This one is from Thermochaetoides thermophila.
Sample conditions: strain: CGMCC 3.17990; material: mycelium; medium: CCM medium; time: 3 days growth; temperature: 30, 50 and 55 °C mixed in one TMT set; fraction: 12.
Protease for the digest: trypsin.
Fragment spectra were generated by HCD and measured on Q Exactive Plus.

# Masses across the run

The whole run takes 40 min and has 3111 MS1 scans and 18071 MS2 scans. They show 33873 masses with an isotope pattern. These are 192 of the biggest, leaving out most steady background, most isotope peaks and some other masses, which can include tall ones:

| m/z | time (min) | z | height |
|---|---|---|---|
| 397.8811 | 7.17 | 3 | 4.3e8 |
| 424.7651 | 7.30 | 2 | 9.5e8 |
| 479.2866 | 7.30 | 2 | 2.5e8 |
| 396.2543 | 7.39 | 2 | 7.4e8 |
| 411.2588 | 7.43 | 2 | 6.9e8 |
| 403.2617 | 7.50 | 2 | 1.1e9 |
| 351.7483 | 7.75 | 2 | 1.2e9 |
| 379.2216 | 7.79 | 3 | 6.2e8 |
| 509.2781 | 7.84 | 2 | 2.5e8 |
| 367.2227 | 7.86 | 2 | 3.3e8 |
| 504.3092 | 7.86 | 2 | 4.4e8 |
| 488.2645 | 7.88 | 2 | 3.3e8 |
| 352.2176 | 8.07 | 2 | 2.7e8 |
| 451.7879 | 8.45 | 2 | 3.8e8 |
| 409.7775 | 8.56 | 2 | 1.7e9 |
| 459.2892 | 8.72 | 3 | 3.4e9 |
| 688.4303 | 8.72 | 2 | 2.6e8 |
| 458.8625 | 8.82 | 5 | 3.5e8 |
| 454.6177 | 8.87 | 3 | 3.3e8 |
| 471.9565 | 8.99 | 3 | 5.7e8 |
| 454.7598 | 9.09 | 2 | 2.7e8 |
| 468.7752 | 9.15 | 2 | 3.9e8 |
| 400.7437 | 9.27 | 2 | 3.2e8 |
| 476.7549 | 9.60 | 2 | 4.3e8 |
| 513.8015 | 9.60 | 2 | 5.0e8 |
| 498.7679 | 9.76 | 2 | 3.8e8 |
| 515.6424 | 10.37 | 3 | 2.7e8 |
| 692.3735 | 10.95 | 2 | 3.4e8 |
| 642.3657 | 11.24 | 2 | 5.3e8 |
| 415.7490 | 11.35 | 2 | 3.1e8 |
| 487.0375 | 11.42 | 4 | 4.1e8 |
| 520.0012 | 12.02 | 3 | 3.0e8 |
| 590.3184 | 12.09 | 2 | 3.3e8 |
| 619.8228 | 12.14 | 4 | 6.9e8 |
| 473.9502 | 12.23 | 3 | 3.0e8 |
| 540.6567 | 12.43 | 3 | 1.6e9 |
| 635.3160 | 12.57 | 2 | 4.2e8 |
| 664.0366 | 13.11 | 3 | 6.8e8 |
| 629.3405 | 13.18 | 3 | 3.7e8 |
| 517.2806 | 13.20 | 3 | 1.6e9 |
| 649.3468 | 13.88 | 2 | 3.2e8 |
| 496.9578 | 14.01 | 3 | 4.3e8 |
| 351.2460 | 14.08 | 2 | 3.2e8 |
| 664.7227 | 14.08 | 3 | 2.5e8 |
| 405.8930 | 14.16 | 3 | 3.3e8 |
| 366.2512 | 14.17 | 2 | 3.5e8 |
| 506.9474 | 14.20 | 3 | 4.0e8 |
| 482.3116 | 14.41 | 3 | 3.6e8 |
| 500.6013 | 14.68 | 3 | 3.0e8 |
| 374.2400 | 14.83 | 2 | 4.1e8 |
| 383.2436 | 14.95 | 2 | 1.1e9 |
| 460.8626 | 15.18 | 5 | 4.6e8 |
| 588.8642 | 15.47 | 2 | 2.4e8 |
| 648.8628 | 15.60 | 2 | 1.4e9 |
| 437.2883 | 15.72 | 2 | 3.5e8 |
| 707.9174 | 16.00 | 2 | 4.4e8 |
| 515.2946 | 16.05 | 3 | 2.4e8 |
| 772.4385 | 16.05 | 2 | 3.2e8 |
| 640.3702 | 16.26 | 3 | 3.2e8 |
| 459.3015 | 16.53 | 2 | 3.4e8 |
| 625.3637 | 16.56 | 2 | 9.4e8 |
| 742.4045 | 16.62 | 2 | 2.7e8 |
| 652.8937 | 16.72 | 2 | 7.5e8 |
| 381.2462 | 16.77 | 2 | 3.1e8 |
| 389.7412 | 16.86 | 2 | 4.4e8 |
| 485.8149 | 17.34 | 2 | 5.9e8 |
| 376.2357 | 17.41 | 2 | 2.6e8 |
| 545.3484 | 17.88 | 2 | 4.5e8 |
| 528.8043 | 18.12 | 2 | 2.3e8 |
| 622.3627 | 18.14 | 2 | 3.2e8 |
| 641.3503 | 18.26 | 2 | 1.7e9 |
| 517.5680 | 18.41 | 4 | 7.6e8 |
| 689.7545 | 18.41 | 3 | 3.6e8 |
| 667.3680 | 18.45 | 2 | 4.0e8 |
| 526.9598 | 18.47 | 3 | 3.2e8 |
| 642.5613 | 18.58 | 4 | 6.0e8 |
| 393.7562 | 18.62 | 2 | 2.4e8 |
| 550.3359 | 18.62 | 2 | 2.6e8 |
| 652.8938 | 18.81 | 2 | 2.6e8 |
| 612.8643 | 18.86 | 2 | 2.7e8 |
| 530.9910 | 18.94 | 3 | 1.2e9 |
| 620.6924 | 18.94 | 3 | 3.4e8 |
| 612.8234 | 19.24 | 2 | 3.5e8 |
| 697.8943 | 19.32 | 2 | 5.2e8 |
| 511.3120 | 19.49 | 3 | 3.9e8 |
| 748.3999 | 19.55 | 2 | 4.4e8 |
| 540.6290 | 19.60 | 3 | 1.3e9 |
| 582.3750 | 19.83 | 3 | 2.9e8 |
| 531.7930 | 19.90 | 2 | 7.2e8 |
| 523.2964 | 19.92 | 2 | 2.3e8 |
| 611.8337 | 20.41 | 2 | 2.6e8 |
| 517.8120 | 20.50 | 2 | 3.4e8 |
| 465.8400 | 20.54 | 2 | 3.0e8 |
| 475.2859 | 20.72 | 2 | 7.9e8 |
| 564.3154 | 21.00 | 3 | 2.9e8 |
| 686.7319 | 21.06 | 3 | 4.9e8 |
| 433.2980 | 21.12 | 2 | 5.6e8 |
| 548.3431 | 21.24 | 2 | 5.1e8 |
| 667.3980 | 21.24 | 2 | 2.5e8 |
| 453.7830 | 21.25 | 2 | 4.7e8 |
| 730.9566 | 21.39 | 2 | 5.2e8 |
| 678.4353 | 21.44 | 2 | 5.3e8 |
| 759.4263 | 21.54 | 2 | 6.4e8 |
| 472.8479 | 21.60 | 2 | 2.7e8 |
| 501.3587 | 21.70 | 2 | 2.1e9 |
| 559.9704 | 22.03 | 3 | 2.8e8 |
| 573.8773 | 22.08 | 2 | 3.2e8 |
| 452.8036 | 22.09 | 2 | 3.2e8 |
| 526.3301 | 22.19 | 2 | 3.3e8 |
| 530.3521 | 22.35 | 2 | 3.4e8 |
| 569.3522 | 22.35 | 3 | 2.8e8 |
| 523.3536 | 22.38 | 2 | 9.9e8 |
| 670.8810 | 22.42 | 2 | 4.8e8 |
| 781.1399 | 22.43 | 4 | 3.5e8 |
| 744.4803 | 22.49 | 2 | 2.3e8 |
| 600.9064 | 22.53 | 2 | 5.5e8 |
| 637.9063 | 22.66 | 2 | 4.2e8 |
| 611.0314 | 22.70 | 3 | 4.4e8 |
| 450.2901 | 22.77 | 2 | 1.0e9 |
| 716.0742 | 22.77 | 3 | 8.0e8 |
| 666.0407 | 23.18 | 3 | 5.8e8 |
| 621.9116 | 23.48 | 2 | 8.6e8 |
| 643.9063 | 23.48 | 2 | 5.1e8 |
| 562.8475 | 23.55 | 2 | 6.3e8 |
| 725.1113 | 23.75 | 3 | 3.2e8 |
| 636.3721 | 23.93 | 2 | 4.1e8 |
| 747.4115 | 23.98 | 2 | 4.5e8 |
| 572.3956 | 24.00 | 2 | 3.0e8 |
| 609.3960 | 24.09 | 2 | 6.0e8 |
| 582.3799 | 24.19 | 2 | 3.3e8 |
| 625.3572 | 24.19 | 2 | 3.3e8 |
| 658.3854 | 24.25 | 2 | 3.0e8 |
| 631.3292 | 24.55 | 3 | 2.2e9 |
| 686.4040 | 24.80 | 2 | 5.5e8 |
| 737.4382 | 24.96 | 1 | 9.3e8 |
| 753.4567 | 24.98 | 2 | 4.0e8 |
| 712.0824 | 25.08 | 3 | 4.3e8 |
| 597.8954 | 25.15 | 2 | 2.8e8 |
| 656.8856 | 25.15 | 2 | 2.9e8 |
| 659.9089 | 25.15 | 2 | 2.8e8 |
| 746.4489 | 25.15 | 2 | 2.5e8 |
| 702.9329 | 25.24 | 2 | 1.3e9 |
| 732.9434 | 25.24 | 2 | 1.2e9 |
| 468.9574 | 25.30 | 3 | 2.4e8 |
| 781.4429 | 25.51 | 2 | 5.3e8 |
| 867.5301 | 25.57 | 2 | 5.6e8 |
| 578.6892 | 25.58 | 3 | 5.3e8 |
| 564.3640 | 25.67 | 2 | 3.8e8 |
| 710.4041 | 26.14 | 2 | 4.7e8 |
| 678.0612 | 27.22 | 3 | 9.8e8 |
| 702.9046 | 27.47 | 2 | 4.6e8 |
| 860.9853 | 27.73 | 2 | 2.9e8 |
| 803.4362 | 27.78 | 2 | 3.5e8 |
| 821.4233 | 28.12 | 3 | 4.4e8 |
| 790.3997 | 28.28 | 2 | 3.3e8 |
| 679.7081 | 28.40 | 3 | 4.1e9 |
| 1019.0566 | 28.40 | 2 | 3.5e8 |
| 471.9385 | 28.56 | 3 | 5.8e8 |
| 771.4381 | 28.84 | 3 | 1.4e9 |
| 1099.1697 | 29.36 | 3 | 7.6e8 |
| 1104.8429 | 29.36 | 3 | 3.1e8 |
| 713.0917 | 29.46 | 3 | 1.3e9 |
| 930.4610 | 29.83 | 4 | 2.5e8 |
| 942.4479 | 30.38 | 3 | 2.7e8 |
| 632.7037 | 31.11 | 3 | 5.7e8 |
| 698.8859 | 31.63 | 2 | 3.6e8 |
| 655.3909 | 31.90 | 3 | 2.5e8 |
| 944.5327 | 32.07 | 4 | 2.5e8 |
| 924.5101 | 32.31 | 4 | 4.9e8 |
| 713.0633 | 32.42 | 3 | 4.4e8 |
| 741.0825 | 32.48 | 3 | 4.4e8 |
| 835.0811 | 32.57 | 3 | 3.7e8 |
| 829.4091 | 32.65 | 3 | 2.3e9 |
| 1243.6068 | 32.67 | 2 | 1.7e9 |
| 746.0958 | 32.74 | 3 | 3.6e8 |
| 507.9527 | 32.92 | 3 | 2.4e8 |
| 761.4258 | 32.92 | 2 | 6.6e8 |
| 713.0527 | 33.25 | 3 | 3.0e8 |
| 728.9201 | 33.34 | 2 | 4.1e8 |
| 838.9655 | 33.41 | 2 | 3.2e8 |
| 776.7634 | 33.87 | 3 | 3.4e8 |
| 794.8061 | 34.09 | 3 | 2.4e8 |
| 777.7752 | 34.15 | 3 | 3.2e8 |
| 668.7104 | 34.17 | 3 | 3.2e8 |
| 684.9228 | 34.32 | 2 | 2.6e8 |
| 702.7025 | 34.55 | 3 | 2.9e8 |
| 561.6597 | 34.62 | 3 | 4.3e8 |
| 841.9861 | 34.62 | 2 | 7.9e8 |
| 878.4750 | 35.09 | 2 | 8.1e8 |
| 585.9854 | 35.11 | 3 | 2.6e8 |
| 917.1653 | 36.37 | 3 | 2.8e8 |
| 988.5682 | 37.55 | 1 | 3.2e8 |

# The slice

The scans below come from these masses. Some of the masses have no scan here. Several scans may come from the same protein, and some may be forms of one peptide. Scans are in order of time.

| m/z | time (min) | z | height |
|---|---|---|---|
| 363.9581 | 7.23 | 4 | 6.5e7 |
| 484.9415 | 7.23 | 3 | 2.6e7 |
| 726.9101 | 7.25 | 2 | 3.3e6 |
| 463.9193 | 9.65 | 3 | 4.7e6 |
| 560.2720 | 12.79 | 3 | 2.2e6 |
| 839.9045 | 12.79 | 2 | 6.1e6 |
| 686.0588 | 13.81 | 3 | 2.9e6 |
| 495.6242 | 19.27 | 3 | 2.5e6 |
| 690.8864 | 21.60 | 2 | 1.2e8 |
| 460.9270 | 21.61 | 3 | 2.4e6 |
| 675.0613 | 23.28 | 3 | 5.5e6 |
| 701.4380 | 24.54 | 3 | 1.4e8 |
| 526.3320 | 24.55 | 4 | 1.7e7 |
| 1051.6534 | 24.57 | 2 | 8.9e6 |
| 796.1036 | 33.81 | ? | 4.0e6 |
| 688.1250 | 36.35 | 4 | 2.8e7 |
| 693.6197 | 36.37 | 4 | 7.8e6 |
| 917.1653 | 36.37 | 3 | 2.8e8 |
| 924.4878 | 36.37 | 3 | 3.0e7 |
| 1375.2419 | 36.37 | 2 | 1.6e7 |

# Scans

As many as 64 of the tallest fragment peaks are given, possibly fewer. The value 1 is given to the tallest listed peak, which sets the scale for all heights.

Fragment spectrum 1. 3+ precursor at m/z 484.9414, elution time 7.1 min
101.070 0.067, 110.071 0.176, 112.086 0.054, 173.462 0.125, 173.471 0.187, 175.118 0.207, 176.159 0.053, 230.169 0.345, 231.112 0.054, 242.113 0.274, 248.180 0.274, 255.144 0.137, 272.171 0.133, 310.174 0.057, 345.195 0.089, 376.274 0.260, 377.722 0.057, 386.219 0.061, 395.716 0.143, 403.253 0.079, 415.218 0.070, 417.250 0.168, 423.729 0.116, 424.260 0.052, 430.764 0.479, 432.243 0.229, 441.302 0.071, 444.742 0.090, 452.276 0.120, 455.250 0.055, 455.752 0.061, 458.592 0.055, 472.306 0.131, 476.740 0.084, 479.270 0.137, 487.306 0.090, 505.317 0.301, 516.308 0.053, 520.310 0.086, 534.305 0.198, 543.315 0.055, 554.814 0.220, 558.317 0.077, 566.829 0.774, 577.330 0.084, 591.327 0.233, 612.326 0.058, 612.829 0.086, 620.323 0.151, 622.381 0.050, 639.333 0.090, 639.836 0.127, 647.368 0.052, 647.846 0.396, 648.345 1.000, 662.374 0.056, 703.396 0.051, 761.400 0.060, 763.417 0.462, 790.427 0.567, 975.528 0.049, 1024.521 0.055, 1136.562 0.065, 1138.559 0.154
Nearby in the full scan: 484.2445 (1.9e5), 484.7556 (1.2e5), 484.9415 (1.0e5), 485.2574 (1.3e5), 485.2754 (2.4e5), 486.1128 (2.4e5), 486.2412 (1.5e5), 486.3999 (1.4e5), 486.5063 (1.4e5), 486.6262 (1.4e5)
Top candidate: [+229.1629]-DMK[+229.1629]PHNPR, probability 0.95
Protein: cyclin-dependent kinase (CTHT_0036610, G0S7K2, Chaetomium thermophilum)
Fragment assignments:
ion	m/z
imm(H)	110.07
imm(R-NH3)	112.09
y1	175.12
intact tag	230.17
y2-NH3	255.14
y2	272.17
b1	345.20
b3++	417.25
precursor-NH3+++	479.27
b5++	534.31
y7++	554.81
b6++	591.33
y5	620.32

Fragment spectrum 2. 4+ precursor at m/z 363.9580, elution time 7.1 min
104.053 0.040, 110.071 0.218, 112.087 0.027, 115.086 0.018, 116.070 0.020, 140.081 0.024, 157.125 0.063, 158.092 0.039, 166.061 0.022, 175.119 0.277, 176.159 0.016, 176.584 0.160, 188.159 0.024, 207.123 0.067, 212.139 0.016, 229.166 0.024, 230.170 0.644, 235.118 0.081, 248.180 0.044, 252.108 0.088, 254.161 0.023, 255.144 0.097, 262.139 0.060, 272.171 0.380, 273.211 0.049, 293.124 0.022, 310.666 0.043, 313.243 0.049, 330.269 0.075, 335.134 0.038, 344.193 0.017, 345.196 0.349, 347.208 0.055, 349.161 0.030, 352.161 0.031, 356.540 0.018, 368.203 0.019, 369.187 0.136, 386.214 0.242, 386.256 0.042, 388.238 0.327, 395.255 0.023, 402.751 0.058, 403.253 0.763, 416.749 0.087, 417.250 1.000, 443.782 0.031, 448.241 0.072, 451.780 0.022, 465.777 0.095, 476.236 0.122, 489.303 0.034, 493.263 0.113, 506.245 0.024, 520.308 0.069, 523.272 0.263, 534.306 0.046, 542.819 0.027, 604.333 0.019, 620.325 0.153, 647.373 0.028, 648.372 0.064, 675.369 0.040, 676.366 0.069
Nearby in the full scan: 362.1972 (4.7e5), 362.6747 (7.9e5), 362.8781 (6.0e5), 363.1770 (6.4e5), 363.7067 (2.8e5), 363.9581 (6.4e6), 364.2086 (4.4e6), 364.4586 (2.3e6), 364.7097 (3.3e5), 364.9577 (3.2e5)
Same neutral mass as scan 1, at another charge and at about the same time. Recurring here: that scan's b1, b3++, b5++, y1, y2 and y5.
Top candidate: [+229.1629]-DMK[+229.1629]PHNPR, probability 0.99
Protein: cyclin-dependent kinase (CTHT_0036610, G0S7K2, Chaetomium thermophilum)
Fragment assignments:
ion	m/z
imm(M)	104.05
imm(H)	110.07
imm(R-NH3)	112.09
y1-NH3	158.09
y1	175.12
PH-CO internal	207.12
intact tag	230.17
PH internal	235.12
HN internal	252.11
y2-H2O	254.16
y2-NH3	255.14
y4++	262.14
y2	272.17
y5++	310.67
b1	345.20
PHN internal	349.16
b5+++	356.54
y3-H2O	368.20
y3-NH3	369.19
y3	386.21
b3++	417.25
a2	448.24
b4++	465.78
b2	476.24
MK[+229.1629] internal	489.30
y4-NH3	506.25
y4	523.27
b5++	534.31
y5	620.33

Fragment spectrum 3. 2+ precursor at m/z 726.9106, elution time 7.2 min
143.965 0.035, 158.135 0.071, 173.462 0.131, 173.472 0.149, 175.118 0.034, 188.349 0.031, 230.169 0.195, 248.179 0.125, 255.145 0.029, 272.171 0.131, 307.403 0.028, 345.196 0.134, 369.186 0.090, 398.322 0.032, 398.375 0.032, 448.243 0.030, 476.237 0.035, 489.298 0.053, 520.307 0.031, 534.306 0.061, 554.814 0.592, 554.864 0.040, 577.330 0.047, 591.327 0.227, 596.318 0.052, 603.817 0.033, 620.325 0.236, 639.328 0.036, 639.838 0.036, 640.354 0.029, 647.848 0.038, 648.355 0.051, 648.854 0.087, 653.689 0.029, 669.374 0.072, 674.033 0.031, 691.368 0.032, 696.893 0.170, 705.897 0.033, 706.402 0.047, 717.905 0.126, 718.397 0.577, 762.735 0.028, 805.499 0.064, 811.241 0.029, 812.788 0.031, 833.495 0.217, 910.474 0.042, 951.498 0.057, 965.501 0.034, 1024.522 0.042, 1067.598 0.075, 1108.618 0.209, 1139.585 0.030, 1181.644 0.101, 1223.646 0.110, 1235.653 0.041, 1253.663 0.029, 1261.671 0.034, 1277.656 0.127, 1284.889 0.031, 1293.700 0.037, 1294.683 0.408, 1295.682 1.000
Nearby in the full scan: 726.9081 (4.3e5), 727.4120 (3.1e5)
The same neutral mass as scan 2, at another charge and at about the same time. Shared peaks include that scan's b1, b2, b5++, y1, y2 and y5.
Top candidate: [+229.1629]-DMK[+229.1629]PHNPR, probability 0.98
Protein: cyclin-dependent kinase (CTHT_0036610, G0S7K2, Chaetomium thermophilum)
Fragment assignments:
ion	m/z
y1	175.12
intact tag	230.17
y2-NH3	255.15
y2	272.17
b1	345.20
y3-NH3	369.19
a2	448.24
b2	476.24
y6++	489.30
b5++	534.31
y7++	554.81
b6++	591.33
y5	620.33
precursor-H2O++	717.91
precursor-NH3++	718.40
a3	805.50
b3	833.50
b5	1067.60
y7	1108.62
b6	1181.64
b7-NH3	1261.67

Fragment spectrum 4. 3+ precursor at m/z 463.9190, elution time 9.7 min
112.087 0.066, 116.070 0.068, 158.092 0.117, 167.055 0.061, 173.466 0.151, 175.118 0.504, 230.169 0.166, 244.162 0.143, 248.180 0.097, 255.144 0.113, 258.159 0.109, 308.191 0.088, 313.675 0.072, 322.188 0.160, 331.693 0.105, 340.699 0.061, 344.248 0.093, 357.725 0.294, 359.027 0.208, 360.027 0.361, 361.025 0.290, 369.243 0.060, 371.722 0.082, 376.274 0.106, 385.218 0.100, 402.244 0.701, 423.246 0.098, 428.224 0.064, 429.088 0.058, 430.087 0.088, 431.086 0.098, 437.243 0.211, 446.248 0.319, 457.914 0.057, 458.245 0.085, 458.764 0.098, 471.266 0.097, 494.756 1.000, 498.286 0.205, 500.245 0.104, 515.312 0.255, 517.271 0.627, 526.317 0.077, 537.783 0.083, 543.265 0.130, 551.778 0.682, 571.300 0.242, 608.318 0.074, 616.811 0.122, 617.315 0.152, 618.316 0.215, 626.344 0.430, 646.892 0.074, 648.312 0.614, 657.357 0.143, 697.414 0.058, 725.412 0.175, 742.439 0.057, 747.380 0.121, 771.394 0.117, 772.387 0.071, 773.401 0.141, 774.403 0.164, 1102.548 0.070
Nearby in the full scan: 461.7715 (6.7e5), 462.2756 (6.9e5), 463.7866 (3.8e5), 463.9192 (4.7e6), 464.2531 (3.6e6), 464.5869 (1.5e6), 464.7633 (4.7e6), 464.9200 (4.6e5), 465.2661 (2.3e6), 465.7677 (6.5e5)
Top candidate: [+229.1629]-REQVMN[+0.9840]NIR, probability 0.99
Protein: RRM domain-containing protein (CTHT_0048550, G0SB16, Chaetomium thermophilum)
Fragment assignments:
ion	m/z
imm(R-NH3)	112.09
y1-NH3	158.09
y1	175.12
intact tag	230.17
b2++	258.16
b3-NH3++	313.68
b3++	322.19
b4++	371.72
y3-NH3	385.22
y3	402.24
b5++	437.24
precursor-H2O+++	457.91
precursor-NH3+++	458.25
b6++	494.76
b2-NH3	498.29
y4-NH3	500.25
b2	515.31
y4	517.27
b7-NH3++	543.27
b7++	551.78
b8++	608.32
b3-NH3	626.34
y5	648.31
b4-NH3	725.41
b4	742.44
y6	747.38
b7	1102.55

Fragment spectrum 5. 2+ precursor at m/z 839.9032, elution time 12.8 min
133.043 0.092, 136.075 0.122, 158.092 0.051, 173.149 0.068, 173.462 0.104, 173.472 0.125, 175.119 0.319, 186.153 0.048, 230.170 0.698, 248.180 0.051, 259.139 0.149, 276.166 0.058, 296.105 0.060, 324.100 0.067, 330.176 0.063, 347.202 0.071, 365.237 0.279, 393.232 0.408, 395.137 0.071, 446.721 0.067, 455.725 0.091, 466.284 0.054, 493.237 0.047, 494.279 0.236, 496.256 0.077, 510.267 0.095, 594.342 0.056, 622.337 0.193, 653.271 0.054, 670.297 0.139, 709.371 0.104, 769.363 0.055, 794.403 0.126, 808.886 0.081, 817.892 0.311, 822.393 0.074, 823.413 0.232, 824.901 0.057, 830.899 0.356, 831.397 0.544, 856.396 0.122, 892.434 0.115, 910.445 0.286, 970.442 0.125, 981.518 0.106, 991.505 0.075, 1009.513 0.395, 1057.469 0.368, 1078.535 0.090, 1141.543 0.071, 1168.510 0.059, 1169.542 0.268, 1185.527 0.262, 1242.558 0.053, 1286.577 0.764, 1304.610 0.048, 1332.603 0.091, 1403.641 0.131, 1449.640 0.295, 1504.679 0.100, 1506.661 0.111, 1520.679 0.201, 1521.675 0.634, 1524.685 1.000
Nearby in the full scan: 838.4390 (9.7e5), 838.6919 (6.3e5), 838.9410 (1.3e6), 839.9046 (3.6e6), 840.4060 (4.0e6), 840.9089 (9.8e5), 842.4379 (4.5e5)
Top candidate: [+229.1629]-YTQSNSVC[+57.0215]YATR, probability 0.99
Protein: Putative bifunctional purine biosynthesis protein (CTHT_0057880, G0SCN7, Chaetomium thermophilum)
Fragment assignments:
ion	m/z
imm(C(cam))	133.04
imm(Y)	136.08
y1-NH3	158.09
y1	175.12
intact tag	230.17
y2-NH3	259.14
y2	276.17
C[+57.0215]Y-CO internal	296.11
C[+57.0215]Y internal	324.10
y3-NH3	330.18
y3	347.20
a1	365.24
b1	393.23
C[+57.0215]YA internal	395.14
a2	466.28
y4-NH3	493.24
b2	494.28
y4	510.27
a3	594.34
b3	622.34
y5-NH3	653.27
y5	670.30
b4	709.37
y6	769.36
b5	823.41
precursor-H2O++	830.90
precursor-NH3++	831.40
y7	856.40
b6-H2O	892.43
b6	910.45
y8	970.44
a7	981.52
b7-H2O	991.51
b7	1009.51
y9	1057.47
a8	1141.54
y10-NH3	1168.51
b8	1169.54
y10	1185.53
y11	1286.58
a9	1304.61
b9	1332.60
b10	1403.64
b11	1504.68

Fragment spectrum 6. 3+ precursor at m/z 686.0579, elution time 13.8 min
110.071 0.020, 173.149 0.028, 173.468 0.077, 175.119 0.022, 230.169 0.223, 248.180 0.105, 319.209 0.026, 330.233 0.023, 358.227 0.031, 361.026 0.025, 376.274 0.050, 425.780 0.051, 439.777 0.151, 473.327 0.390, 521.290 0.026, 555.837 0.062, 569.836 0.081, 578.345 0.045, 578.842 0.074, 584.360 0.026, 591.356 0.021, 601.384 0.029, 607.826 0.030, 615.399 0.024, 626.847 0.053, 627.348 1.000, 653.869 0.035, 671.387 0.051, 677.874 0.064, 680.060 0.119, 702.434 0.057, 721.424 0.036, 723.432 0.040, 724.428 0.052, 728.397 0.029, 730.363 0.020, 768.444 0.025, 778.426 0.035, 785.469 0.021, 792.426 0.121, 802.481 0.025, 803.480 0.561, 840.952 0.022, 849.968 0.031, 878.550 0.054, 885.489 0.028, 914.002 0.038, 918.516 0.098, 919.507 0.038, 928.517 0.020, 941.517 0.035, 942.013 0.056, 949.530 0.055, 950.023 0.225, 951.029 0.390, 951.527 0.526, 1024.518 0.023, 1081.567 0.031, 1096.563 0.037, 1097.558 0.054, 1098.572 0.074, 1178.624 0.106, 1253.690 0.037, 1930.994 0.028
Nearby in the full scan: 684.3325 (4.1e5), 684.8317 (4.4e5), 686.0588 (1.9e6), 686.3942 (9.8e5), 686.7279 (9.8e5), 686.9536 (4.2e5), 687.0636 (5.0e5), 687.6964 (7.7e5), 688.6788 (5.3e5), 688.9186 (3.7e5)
Top candidate: [+229.1629]-GAYK[+229.1629]PYN[+0.9840]TTQPK[+229.1629], probability 0.99
Protein: NADH dehydrogenase [ubiquinone] 1 alpha subcomplex subunit (CTHT_0027690, G0S775, Chaetomium thermophilum)
Fragment assignments:
ion	m/z
intact tag	230.17
a2	330.23
b2	358.23
y1	376.27
b4++	439.78
y2	473.33
b3	521.29
b6++	569.84
y3-NH3	584.36
y3	601.38
b7++	627.35
b8++	677.87
precursor-H2O+++	680.06
y4	702.43
b9++	728.40
y9++	768.44
y5-H2O	785.47
b10++	792.43
y5	803.48
b11++	840.95
y10++	849.97
b4	878.55
y11++	885.49
y6	918.52
y7	1081.57
y8	1178.62
b7	1253.69

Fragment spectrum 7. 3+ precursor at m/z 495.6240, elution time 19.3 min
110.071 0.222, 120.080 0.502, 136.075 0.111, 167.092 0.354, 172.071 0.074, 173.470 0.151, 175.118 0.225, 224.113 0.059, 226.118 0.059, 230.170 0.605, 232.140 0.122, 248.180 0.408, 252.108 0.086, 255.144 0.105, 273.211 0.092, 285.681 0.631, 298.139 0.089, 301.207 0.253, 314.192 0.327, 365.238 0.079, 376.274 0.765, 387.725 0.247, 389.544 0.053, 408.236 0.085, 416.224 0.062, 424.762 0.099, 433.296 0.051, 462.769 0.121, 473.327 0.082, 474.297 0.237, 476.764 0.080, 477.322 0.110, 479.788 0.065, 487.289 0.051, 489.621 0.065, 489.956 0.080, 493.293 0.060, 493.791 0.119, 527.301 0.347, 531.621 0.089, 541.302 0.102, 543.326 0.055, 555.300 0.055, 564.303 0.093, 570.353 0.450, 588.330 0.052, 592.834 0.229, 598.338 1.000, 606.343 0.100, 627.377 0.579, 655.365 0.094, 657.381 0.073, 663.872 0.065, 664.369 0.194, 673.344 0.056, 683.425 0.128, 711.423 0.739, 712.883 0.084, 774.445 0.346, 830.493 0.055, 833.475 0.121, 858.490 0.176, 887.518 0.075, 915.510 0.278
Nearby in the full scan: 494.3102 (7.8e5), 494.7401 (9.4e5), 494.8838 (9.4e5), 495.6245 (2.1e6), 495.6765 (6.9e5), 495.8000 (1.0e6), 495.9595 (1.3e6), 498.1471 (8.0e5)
Top candidate: [+229.1629]-APEALFGH[+57.0215]K[+229.1629], probability 0.90
Protein: cyclin-dependent kinase (CTHT_0036610, G0S7K2, Chaetomium thermophilum)
Fragment assignments:
ion	m/z
imm(H)	110.07
imm(F)	120.08
GH[+57.0215]-CO internal	224.11
intact tag	230.17
GH[+57.0215] internal	252.11
a1	273.21
y2++	285.68
PEA internal	298.14
b1	301.21
y3++	314.19
y1	376.27
y4++	387.73
y6++	479.79
precursor-H2O+++	489.62
precursor-H2O+++ 13C	489.96
b3	527.30
b8++	555.30
y2	570.35
y8++	592.83
b4	598.34
y3	627.38
a5	683.43
b5	711.42
y4	774.45
a6	830.49
b6	858.49
a7	887.52
b7	915.51

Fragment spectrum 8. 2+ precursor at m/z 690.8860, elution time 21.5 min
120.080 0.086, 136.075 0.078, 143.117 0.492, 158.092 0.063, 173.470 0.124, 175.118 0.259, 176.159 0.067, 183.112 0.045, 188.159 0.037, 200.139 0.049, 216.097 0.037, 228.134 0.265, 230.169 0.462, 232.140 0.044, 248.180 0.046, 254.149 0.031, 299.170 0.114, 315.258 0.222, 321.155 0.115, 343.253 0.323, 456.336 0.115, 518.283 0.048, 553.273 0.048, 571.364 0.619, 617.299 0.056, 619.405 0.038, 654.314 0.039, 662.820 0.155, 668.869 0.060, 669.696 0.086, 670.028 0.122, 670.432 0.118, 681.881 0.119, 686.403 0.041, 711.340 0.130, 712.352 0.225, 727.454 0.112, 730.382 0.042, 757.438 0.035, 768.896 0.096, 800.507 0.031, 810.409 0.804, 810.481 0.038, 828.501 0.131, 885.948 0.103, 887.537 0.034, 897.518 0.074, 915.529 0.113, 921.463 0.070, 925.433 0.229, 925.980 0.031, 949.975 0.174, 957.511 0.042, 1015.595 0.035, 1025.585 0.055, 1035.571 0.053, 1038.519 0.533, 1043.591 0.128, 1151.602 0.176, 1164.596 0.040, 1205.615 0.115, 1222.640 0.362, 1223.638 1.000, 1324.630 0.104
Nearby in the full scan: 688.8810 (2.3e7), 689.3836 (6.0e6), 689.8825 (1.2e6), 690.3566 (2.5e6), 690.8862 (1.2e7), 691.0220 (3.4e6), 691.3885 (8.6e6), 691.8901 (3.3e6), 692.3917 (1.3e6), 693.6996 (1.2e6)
Top candidate: [+229.1629]-ILDVGTSQYR, probability 0.99
Protein: cyclin-dependent kinase (CTHT_0036610, G0S7K2, Chaetomium thermophilum)
Fragment assignments:
ion	m/z
imm(Y)	136.08
y1-NH3	158.09
y1	175.12
SQ internal	216.10
intact tag	230.17
a1	315.26
y2-NH3	321.16
b1	343.25
b2	456.34
y4	553.27
b3	571.36
y5	654.31
b4	670.43
precursor-H2O++	681.88
y6	711.34
b5	727.45
a6	800.51
y7	810.41
b6	828.50
a7	887.54
b7-H2O	897.52
b7	915.53
y8	925.43
a8	1015.60
b8-H2O	1025.59
y9	1038.52
b8	1043.59

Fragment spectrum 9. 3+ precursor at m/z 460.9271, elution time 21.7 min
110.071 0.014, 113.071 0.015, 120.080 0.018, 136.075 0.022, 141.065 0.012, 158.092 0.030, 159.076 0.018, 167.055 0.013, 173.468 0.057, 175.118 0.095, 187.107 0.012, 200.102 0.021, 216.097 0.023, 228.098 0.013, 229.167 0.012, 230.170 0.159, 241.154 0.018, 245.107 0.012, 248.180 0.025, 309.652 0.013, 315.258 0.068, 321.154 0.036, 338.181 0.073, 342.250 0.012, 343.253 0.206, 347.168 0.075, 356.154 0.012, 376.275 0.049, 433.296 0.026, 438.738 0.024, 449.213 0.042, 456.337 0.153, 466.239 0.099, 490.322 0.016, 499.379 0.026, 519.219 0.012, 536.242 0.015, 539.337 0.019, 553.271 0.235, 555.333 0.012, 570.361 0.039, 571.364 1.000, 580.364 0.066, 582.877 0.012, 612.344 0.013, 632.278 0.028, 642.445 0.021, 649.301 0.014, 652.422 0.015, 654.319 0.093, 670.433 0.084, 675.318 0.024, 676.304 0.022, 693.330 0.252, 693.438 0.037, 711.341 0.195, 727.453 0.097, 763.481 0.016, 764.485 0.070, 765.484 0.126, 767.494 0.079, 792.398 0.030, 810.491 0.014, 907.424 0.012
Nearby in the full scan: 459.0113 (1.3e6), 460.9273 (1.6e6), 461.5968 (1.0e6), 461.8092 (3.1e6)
The same neutral mass as scan 8, in a different charge state and at about the same time. Shared peaks include scan 8's b2, b3, b4, b5, y1, y4, y5 and y6.
Top candidate: [+229.1629]-ILDVGTSQYR, probability 0.99
Protein: cyclin-dependent kinase (CTHT_0036610, G0S7K2, Chaetomium thermophilum)
Fragment assignments:
ion	m/z
imm(Y)	136.08
GT-H2O internal	141.07
y1-NH3	158.09
GT internal	159.08
y1	175.12
SQ internal	216.10
intact tag	230.17
a1	315.26
y2-NH3	321.15
y2	338.18
b1	343.25
y6-H2O++	347.17
y3-NH3	449.21
b2	456.34
y3	466.24
y4-NH3	536.24
y4	553.27
b3	571.36
b4-H2O	652.42
y5	654.32
b4	670.43
y6-H2O	693.33
y6	711.34
b5	727.45
y7-H2O	792.40
b6-H2O	810.49
y8-H2O	907.42

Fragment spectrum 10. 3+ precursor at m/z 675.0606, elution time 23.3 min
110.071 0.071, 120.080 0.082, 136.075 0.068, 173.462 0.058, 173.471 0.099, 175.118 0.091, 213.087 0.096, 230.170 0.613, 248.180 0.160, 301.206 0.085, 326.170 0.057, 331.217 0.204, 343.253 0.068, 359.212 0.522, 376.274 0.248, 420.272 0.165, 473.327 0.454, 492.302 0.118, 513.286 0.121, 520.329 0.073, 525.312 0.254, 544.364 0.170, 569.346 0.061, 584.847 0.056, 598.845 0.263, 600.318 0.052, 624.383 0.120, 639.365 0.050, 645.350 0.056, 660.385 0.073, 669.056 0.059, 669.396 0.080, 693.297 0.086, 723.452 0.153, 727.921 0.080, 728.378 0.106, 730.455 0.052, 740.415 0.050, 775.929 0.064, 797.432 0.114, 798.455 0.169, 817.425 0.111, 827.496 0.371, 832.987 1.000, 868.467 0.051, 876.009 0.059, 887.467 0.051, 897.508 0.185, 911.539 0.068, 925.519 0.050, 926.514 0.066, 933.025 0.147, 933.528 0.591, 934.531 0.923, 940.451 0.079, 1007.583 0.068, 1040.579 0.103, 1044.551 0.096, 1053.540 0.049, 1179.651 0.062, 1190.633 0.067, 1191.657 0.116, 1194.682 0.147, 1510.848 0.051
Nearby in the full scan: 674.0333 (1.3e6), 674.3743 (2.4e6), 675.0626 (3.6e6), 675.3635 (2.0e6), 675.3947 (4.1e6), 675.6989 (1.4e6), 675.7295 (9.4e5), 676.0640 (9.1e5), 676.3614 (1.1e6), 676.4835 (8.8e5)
Top candidate: [+229.1629]-EPLTQIERPWAPK[+229.1629], probability 0.99
Protein: NADH dehydrogenase [ubiquinone] 1 alpha subcomplex subunit (CTHT_0027690, G0S775, Chaetomium thermophilum)
Fragment assignments:
ion	m/z
intact tag	230.17
a1	331.22
b1	359.21
y1	376.27
y2	473.33
y6++	492.30
y3	544.36
b3	569.35
b8++	598.85
precursor-H2O+++	669.06
precursor-H2O+++ 13C	669.40
y10++	727.92
b10++	740.42
b11++	775.93
b5	798.46
y5	827.50
y12++	832.99
b6	911.54
b7	1040.58
b8-NH3	1179.65

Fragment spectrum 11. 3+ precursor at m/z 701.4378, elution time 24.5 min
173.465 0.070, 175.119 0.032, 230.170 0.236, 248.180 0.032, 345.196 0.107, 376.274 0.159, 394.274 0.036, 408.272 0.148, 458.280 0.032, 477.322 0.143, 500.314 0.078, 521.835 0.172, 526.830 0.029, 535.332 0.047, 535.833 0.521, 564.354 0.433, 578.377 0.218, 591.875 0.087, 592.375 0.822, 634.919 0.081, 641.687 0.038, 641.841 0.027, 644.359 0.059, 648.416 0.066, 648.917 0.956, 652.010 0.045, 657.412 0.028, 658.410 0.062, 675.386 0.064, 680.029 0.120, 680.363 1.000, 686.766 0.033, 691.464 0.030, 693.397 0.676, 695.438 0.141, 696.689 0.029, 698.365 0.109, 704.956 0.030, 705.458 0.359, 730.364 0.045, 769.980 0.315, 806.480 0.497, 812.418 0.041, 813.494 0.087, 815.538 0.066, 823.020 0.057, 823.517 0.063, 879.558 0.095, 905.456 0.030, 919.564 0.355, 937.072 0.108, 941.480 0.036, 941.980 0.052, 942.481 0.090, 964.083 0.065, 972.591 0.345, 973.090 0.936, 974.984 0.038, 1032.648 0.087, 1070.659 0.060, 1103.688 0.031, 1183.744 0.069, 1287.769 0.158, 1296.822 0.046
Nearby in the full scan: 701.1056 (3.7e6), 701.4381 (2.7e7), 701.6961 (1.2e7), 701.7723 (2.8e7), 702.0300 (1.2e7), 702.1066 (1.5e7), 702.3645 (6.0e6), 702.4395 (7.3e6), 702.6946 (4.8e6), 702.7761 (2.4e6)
Top candidate: [+229.1629]-DIK[+229.1629]PSAILIESTK[+229.1629], probability 0.99
Protein: cyclin-dependent kinase (CTHT_0036610, G0S7K2, Chaetomium thermophilum)
Fragment assignments:
ion	m/z
intact tag	230.17
b1	345.20
y1	376.27
b3++	408.27
b2	458.28
y2	477.32
b5++	500.31
b6-H2O++	526.83
b6++	535.83
y3	564.35
b7++	592.38
b8++	648.92
y4-H2O	675.39
y4	693.40
precursor-H2O+++	695.44
b9++	705.46
b10++	769.98
y5	806.48
b11++	813.49
b3	815.54
y11++	823.02
y11++ 13C	823.52
y12++	879.56
y6	919.56
y7	1032.65
b6	1070.66
y8	1103.69
b7	1183.74
y10	1287.77
b8	1296.82

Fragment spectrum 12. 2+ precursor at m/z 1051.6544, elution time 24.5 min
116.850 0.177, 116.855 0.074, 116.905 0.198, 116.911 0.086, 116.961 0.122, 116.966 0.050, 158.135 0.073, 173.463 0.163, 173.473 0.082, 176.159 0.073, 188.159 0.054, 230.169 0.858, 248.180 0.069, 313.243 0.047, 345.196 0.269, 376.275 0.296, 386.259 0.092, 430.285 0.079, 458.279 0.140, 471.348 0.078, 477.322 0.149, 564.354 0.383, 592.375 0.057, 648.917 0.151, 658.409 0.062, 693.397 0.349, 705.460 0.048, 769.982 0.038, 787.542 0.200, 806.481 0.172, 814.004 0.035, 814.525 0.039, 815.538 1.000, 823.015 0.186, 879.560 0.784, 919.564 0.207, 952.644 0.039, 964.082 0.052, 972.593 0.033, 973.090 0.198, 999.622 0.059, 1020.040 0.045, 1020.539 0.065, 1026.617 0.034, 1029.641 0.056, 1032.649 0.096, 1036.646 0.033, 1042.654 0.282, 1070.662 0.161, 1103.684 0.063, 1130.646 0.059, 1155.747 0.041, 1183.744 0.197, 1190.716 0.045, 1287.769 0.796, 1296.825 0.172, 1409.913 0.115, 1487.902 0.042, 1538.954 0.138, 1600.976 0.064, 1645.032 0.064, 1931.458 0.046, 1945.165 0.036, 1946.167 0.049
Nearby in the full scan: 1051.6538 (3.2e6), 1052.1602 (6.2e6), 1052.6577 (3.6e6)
Same neutral mass as scan 11, in a different charge state and at about the same time. The peaks in common include that scan's y4, y5, y6, y7, y8, y10, y11++ and y12++.
Top candidate: [+229.1629]-DIK[+229.1629]PSAILIESTK[+229.1629], probability 0.99
Protein: cyclin-dependent kinase (CTHT_0036610, G0S7K2, Chaetomium thermophilum)
Fragment assignments:
ion	m/z
intact tag	230.17
b1	345.20
y1	376.28
a2	430.29
b2	458.28
IK[+229.1629] internal	471.35
y2	477.32
y3	564.35
b7++	592.38
b8++	648.92
y4	693.40
b9++	705.46
b10++	769.98
a3	787.54
y5	806.48
y11-H2O++	814.00
b3	815.54
y11++	823.02
y12++	879.56
y6	919.56
b5	999.62
y7	1032.65
precursor-H2O++	1042.65
b6	1070.66
y8	1103.68
a7	1155.75
b7	1183.74
y9	1190.72
y10	1287.77
b8	1296.83
b9	1409.91
b10	1538.95
y11	1645.03

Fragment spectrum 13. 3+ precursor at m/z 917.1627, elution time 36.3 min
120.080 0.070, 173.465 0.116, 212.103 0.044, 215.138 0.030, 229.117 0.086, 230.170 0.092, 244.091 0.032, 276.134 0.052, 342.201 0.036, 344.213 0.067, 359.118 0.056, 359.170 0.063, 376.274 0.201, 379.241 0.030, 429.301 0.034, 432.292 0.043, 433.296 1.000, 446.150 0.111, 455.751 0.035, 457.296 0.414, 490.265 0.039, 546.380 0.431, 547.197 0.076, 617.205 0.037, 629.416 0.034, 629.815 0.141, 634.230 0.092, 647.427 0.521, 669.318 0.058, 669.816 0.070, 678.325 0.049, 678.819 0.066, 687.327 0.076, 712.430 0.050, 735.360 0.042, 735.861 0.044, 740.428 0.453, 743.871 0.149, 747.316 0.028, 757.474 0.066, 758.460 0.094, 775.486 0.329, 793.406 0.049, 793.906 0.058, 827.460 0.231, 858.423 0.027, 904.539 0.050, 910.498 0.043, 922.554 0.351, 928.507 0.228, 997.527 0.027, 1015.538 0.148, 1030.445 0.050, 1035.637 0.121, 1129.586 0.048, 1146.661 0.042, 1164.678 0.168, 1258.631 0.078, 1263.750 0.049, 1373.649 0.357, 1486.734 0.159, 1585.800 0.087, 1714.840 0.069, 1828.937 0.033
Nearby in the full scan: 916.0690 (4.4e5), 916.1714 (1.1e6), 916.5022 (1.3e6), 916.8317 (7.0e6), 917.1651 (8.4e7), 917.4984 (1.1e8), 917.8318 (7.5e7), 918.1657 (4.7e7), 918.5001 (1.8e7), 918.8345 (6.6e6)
Top candidate: [+229.1629]-NLPWSTSNEDLVELFQTIGK[+229.1629], probability 0.99
Protein: RRM domain-containing protein (CTHT_0048550, G0SB16, Chaetomium thermophilum)
Fragment assignments:
ion	m/z
imm(F)	120.08
TI internal	215.14
DL internal	229.12
intact tag	230.17
NE internal	244.09
FQ internal	276.13
LVE internal	342.20
b1	344.21
NED internal	359.12
y1	376.27
y5-H2O++	379.24
a2	429.30
y2	433.30
SNED internal	446.15
b2	457.30
LFQT internal	490.27
y3	546.38
y4-H2O	629.42
y4	647.43
a4	712.43
b4	740.43
y5-H2O	757.47
y5-NH3	758.46
y5	775.49
b5	827.46
y6-H2O	904.54
b6-H2O	910.50
y6	922.55
b6	928.51
b7-H2O	997.53
b7	1015.54
y7	1035.64
b8	1129.59
y8-H2O	1146.66
y8	1164.68
b9	1258.63
y9	1263.75
b10	1373.65
b11	1486.73
b12	1585.80
b13	1714.84

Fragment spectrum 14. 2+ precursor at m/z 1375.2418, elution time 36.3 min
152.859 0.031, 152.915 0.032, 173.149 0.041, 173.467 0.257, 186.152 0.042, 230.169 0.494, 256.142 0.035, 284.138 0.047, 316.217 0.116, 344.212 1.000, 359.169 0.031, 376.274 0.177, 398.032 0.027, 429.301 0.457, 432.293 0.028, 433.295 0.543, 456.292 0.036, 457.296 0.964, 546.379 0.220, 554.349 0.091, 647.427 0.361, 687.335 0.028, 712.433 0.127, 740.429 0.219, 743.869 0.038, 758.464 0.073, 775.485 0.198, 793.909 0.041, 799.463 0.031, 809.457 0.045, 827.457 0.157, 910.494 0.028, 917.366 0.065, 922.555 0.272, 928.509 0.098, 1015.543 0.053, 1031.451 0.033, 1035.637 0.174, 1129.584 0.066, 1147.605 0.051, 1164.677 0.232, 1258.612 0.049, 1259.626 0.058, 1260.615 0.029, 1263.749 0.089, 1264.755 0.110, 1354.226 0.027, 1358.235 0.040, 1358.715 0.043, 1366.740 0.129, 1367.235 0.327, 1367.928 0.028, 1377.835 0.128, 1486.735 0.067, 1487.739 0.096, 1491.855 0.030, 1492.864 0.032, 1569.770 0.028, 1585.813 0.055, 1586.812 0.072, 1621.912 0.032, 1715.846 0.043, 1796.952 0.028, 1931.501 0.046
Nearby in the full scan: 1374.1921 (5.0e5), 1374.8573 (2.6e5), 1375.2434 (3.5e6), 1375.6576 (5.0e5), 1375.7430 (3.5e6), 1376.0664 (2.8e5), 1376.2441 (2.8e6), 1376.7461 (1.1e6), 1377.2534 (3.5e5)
The same neutral mass as scan 13, at another charge and at about the same time. Recurring here: that scan's y2, y3, y4, y5, y6, y7, y8 and y9.
Top candidate: [+229.1629]-NLPWSTSNEDLVELFQTIGK[+229.1629], probability 0.99
Protein: RRM domain-containing protein (CTHT_0048550, G0SB16, Chaetomium thermophilum)
Fragment assignments:
ion	m/z
intact tag	230.17
PW-CO internal	256.14
PW internal	284.14
a1	316.22
b1	344.21
y1	376.27
a2	429.30
y2	433.30
b2	457.30
y3	546.38
b3	554.35
y4	647.43
a4	712.43
b4	740.43
y5-NH3	758.46
y5	775.49
a5	799.46
b5-H2O	809.46
b5	827.46
b6-H2O	910.49
y6	922.56
b6	928.51
b7	1015.54
y7	1035.64
b8	1129.58
y8	1164.68
b9	1258.61
b9 13C	1259.63
y9	1263.75
y9 13C	1264.76
precursor-NH3++	1366.74
precursor-NH3++ 13C	1367.24
b11	1486.74
b11 13C	1487.74
y11	1491.86
y11 13C	1492.86
b12	1585.81
b12 13C	1586.81

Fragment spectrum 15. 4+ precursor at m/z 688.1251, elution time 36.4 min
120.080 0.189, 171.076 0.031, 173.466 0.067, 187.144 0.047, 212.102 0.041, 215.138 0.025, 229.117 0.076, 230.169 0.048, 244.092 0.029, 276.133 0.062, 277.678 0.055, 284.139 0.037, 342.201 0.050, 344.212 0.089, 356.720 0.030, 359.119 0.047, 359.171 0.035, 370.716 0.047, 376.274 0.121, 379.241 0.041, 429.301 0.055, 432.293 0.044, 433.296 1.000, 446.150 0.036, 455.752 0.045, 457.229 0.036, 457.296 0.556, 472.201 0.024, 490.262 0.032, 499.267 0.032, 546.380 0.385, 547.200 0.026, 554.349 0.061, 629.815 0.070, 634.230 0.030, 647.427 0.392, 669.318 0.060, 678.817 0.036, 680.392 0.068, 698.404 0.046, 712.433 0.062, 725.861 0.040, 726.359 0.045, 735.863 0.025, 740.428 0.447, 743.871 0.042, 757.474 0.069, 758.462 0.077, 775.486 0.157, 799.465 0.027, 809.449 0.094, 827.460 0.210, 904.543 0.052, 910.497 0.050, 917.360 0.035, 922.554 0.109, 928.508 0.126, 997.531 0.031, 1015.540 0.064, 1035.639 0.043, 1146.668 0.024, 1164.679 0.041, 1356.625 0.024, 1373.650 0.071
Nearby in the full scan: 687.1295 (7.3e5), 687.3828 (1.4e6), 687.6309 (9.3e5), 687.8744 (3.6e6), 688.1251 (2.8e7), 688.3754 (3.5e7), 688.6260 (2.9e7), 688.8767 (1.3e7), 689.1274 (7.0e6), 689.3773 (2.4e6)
The same neutral mass as scan 14, at another charge and at about the same time. Shared peaks include scan 14's y1, y2, y3, y4, y5, y6, y7 and y8.
Top candidate: [+229.1629]-NLPWSTSNEDLVELFQTIGK[+229.1629], probability 0.99
Protein: RRM domain-containing protein (CTHT_0048550, G0SB16, Chaetomium thermophilum)
Fragment assignments:
ion	m/z
imm(F)	120.08
TI-CO internal	187.14
TI internal	215.14
DL internal	229.12
intact tag	230.17
NE internal	244.09
FQ internal	276.13
PW internal	284.14
LVE internal	342.20
b1	344.21
NED internal	359.12
y1	376.27
y5-H2O++	379.24
a2	429.30
y2	433.30
SNED internal	446.15
EDLV internal	457.23
b2	457.30
NEDL internal	472.20
LFQT internal	490.26
y3	546.38
b3	554.35
y4	647.43
a4	712.43
b4	740.43
y5-H2O	757.47
y5-NH3	758.46
y5	775.49
a5	799.47
b5-H2O	809.45
b5	827.46
y6-H2O	904.54
b6-H2O	910.50
y6	922.55
b6	928.51
b7-H2O	997.53
b7	1015.54
y7	1035.64
y8-H2O	1146.67
y8	1164.68
b10-NH3	1356.63
b10	1373.65

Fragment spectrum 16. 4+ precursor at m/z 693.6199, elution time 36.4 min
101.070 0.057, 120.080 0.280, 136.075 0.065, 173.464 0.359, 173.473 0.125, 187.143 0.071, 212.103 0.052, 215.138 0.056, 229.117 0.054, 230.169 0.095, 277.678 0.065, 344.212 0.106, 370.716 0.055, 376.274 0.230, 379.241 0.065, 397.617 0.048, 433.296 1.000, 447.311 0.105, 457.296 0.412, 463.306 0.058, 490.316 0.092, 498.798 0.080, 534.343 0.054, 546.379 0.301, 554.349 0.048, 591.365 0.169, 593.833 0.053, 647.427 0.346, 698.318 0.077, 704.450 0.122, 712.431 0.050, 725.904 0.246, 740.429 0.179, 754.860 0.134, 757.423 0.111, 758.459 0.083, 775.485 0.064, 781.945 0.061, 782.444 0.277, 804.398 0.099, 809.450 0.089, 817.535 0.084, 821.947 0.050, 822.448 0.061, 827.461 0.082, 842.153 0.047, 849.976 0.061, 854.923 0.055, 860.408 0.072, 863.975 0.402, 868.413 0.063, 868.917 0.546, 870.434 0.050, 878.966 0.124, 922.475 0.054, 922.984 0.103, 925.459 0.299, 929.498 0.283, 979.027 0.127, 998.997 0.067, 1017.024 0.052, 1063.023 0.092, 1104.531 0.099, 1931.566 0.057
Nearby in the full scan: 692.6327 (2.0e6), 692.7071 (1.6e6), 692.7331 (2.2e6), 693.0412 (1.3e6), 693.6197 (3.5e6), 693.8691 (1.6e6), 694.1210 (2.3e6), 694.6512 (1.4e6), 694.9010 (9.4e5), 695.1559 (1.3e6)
Compared with scan 15, this peptide measures about 21.98 Da heavier. The peaks in common include that scan's b3, b4, b5, y1, y2, y3, y4 and y5.
Top candidate: [+229.1629]-NLPWSTSNEDLVELFQTIGK[+229.1629] + a sodium ion in place of a proton (+21.982 Da) (site open), probability 0.90
Protein: RRM domain-containing protein (CTHT_0048550, G0SB16, Chaetomium thermophilum)
Fragment assignments:
ion	m/z
imm(Q)	101.07
imm(F)	120.08
TI-CO internal	187.14
TI internal	215.14
VE internal	229.12
intact tag	230.17
b1	344.21
y1	376.27
y5-H2O++	379.24
y2	433.30
b2	457.30
y3	546.38
b3	554.35
y4	647.43
a4	712.43
b4	740.43
y11++	757.42
y5-NH3	758.46
y5	775.49
b5-H2O	809.45
y12++	821.95
y12++ 13C	822.45
b5	827.46
y13++	878.97
y14++	922.48
y14++ 13C	922.98

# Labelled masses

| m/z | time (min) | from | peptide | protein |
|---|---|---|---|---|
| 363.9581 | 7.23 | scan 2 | [+229.1629]-DMK[+229.1629]PHNPR | cyclin-dependent kinase (G0S7K2) |
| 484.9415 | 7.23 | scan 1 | [+229.1629]-DMK[+229.1629]PHNPR | cyclin-dependent kinase (G0S7K2) |
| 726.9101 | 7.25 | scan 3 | [+229.1629]-DMK[+229.1629]PHNPR | cyclin-dependent kinase (G0S7K2) |
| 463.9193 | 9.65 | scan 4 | [+229.1629]-REQVMN[+0.9840]NIR | RRM domain-containing protein (G0SB16) |
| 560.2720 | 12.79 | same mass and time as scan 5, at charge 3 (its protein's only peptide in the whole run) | [+229.1629]-YTQSNSVC[+57.0215]YATR | Putative bifunctional purine biosynthesis protein (G0SCN7) (rests on one peptide) |
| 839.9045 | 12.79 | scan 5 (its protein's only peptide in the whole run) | [+229.1629]-YTQSNSVC[+57.0215]YATR | Putative bifunctional purine biosynthesis protein (G0SCN7) (rests on one peptide) |
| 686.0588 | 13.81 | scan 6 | [+229.1629]-GAYK[+229.1629]PYN[+0.9840]TTQPK[+229.1629] | NADH dehydrogenase [ubiquinone] 1 alpha subcomplex subunit (G0S775) |
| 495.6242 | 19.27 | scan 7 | [+229.1629]-APEALFGH[+57.0215]K[+229.1629] | cyclin-dependent kinase (G0S7K2) |
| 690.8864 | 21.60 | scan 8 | [+229.1629]-ILDVGTSQYR | cyclin-dependent kinase (G0S7K2) |
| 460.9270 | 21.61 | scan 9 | [+229.1629]-ILDVGTSQYR | cyclin-dependent kinase (G0S7K2) |
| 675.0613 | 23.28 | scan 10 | [+229.1629]-EPLTQIERPWAPK[+229.1629] | NADH dehydrogenase [ubiquinone] 1 alpha subcomplex subunit (G0S775) |
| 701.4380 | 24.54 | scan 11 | [+229.1629]-DIK[+229.1629]PSAILIESTK[+229.1629] | cyclin-dependent kinase (G0S7K2) |
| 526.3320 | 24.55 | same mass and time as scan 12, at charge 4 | [+229.1629]-DIK[+229.1629]PSAILIESTK[+229.1629] | cyclin-dependent kinase (G0S7K2) |
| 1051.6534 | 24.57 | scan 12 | [+229.1629]-DIK[+229.1629]PSAILIESTK[+229.1629] | cyclin-dependent kinase (G0S7K2) |
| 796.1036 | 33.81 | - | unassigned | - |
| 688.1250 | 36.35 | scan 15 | [+229.1629]-NLPWSTSNEDLVELFQTIGK[+229.1629] | RRM domain-containing protein (G0SB16) |
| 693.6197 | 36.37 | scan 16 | [+229.1629]-NLPWSTSNEDLVELFQTIGK[+229.1629] with a sodium ion in place of a proton (+21.982 Da); the site is not settled | RRM domain-containing protein (G0SB16) |
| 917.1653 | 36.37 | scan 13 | [+229.1629]-NLPWSTSNEDLVELFQTIGK[+229.1629] | RRM domain-containing protein (G0SB16) |
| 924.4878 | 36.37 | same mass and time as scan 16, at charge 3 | [+229.1629]-NLPWSTSNEDLVELFQTIGK[+229.1629] + a sodium ion in place of a proton (+21.982 Da) (site open) | RRM domain-containing protein (G0SB16) |
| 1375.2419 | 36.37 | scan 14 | [+229.1629]-NLPWSTSNEDLVELFQTIGK[+229.1629] | RRM domain-containing protein (G0SB16) |

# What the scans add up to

- Scans 1, 2, 3, 7, 8, 9, 11 and 12: 4 peptides of cyclin-dependent kinase (CTHT_0036610, G0S7K2, Chaetomium thermophilum). These scans cover residues 115-122, 201-213 and 245-263 of its 390 residues.
- Scans 4, 13, 14, 15 and 16: 2 peptides of RRM domain-containing protein (CTHT_0048550, G0SB16, Chaetomium thermophilum). These scans cover residues 230-238 and 519-538 of its 614 residues.
- Scans 6 and 10: 2 peptides of NADH dehydrogenase [ubiquinone] 1 alpha subcomplex subunit (CTHT_0027690, G0S775, Chaetomium thermophilum). These scans cover residues 206-218 and 229-240 of its 251 residues.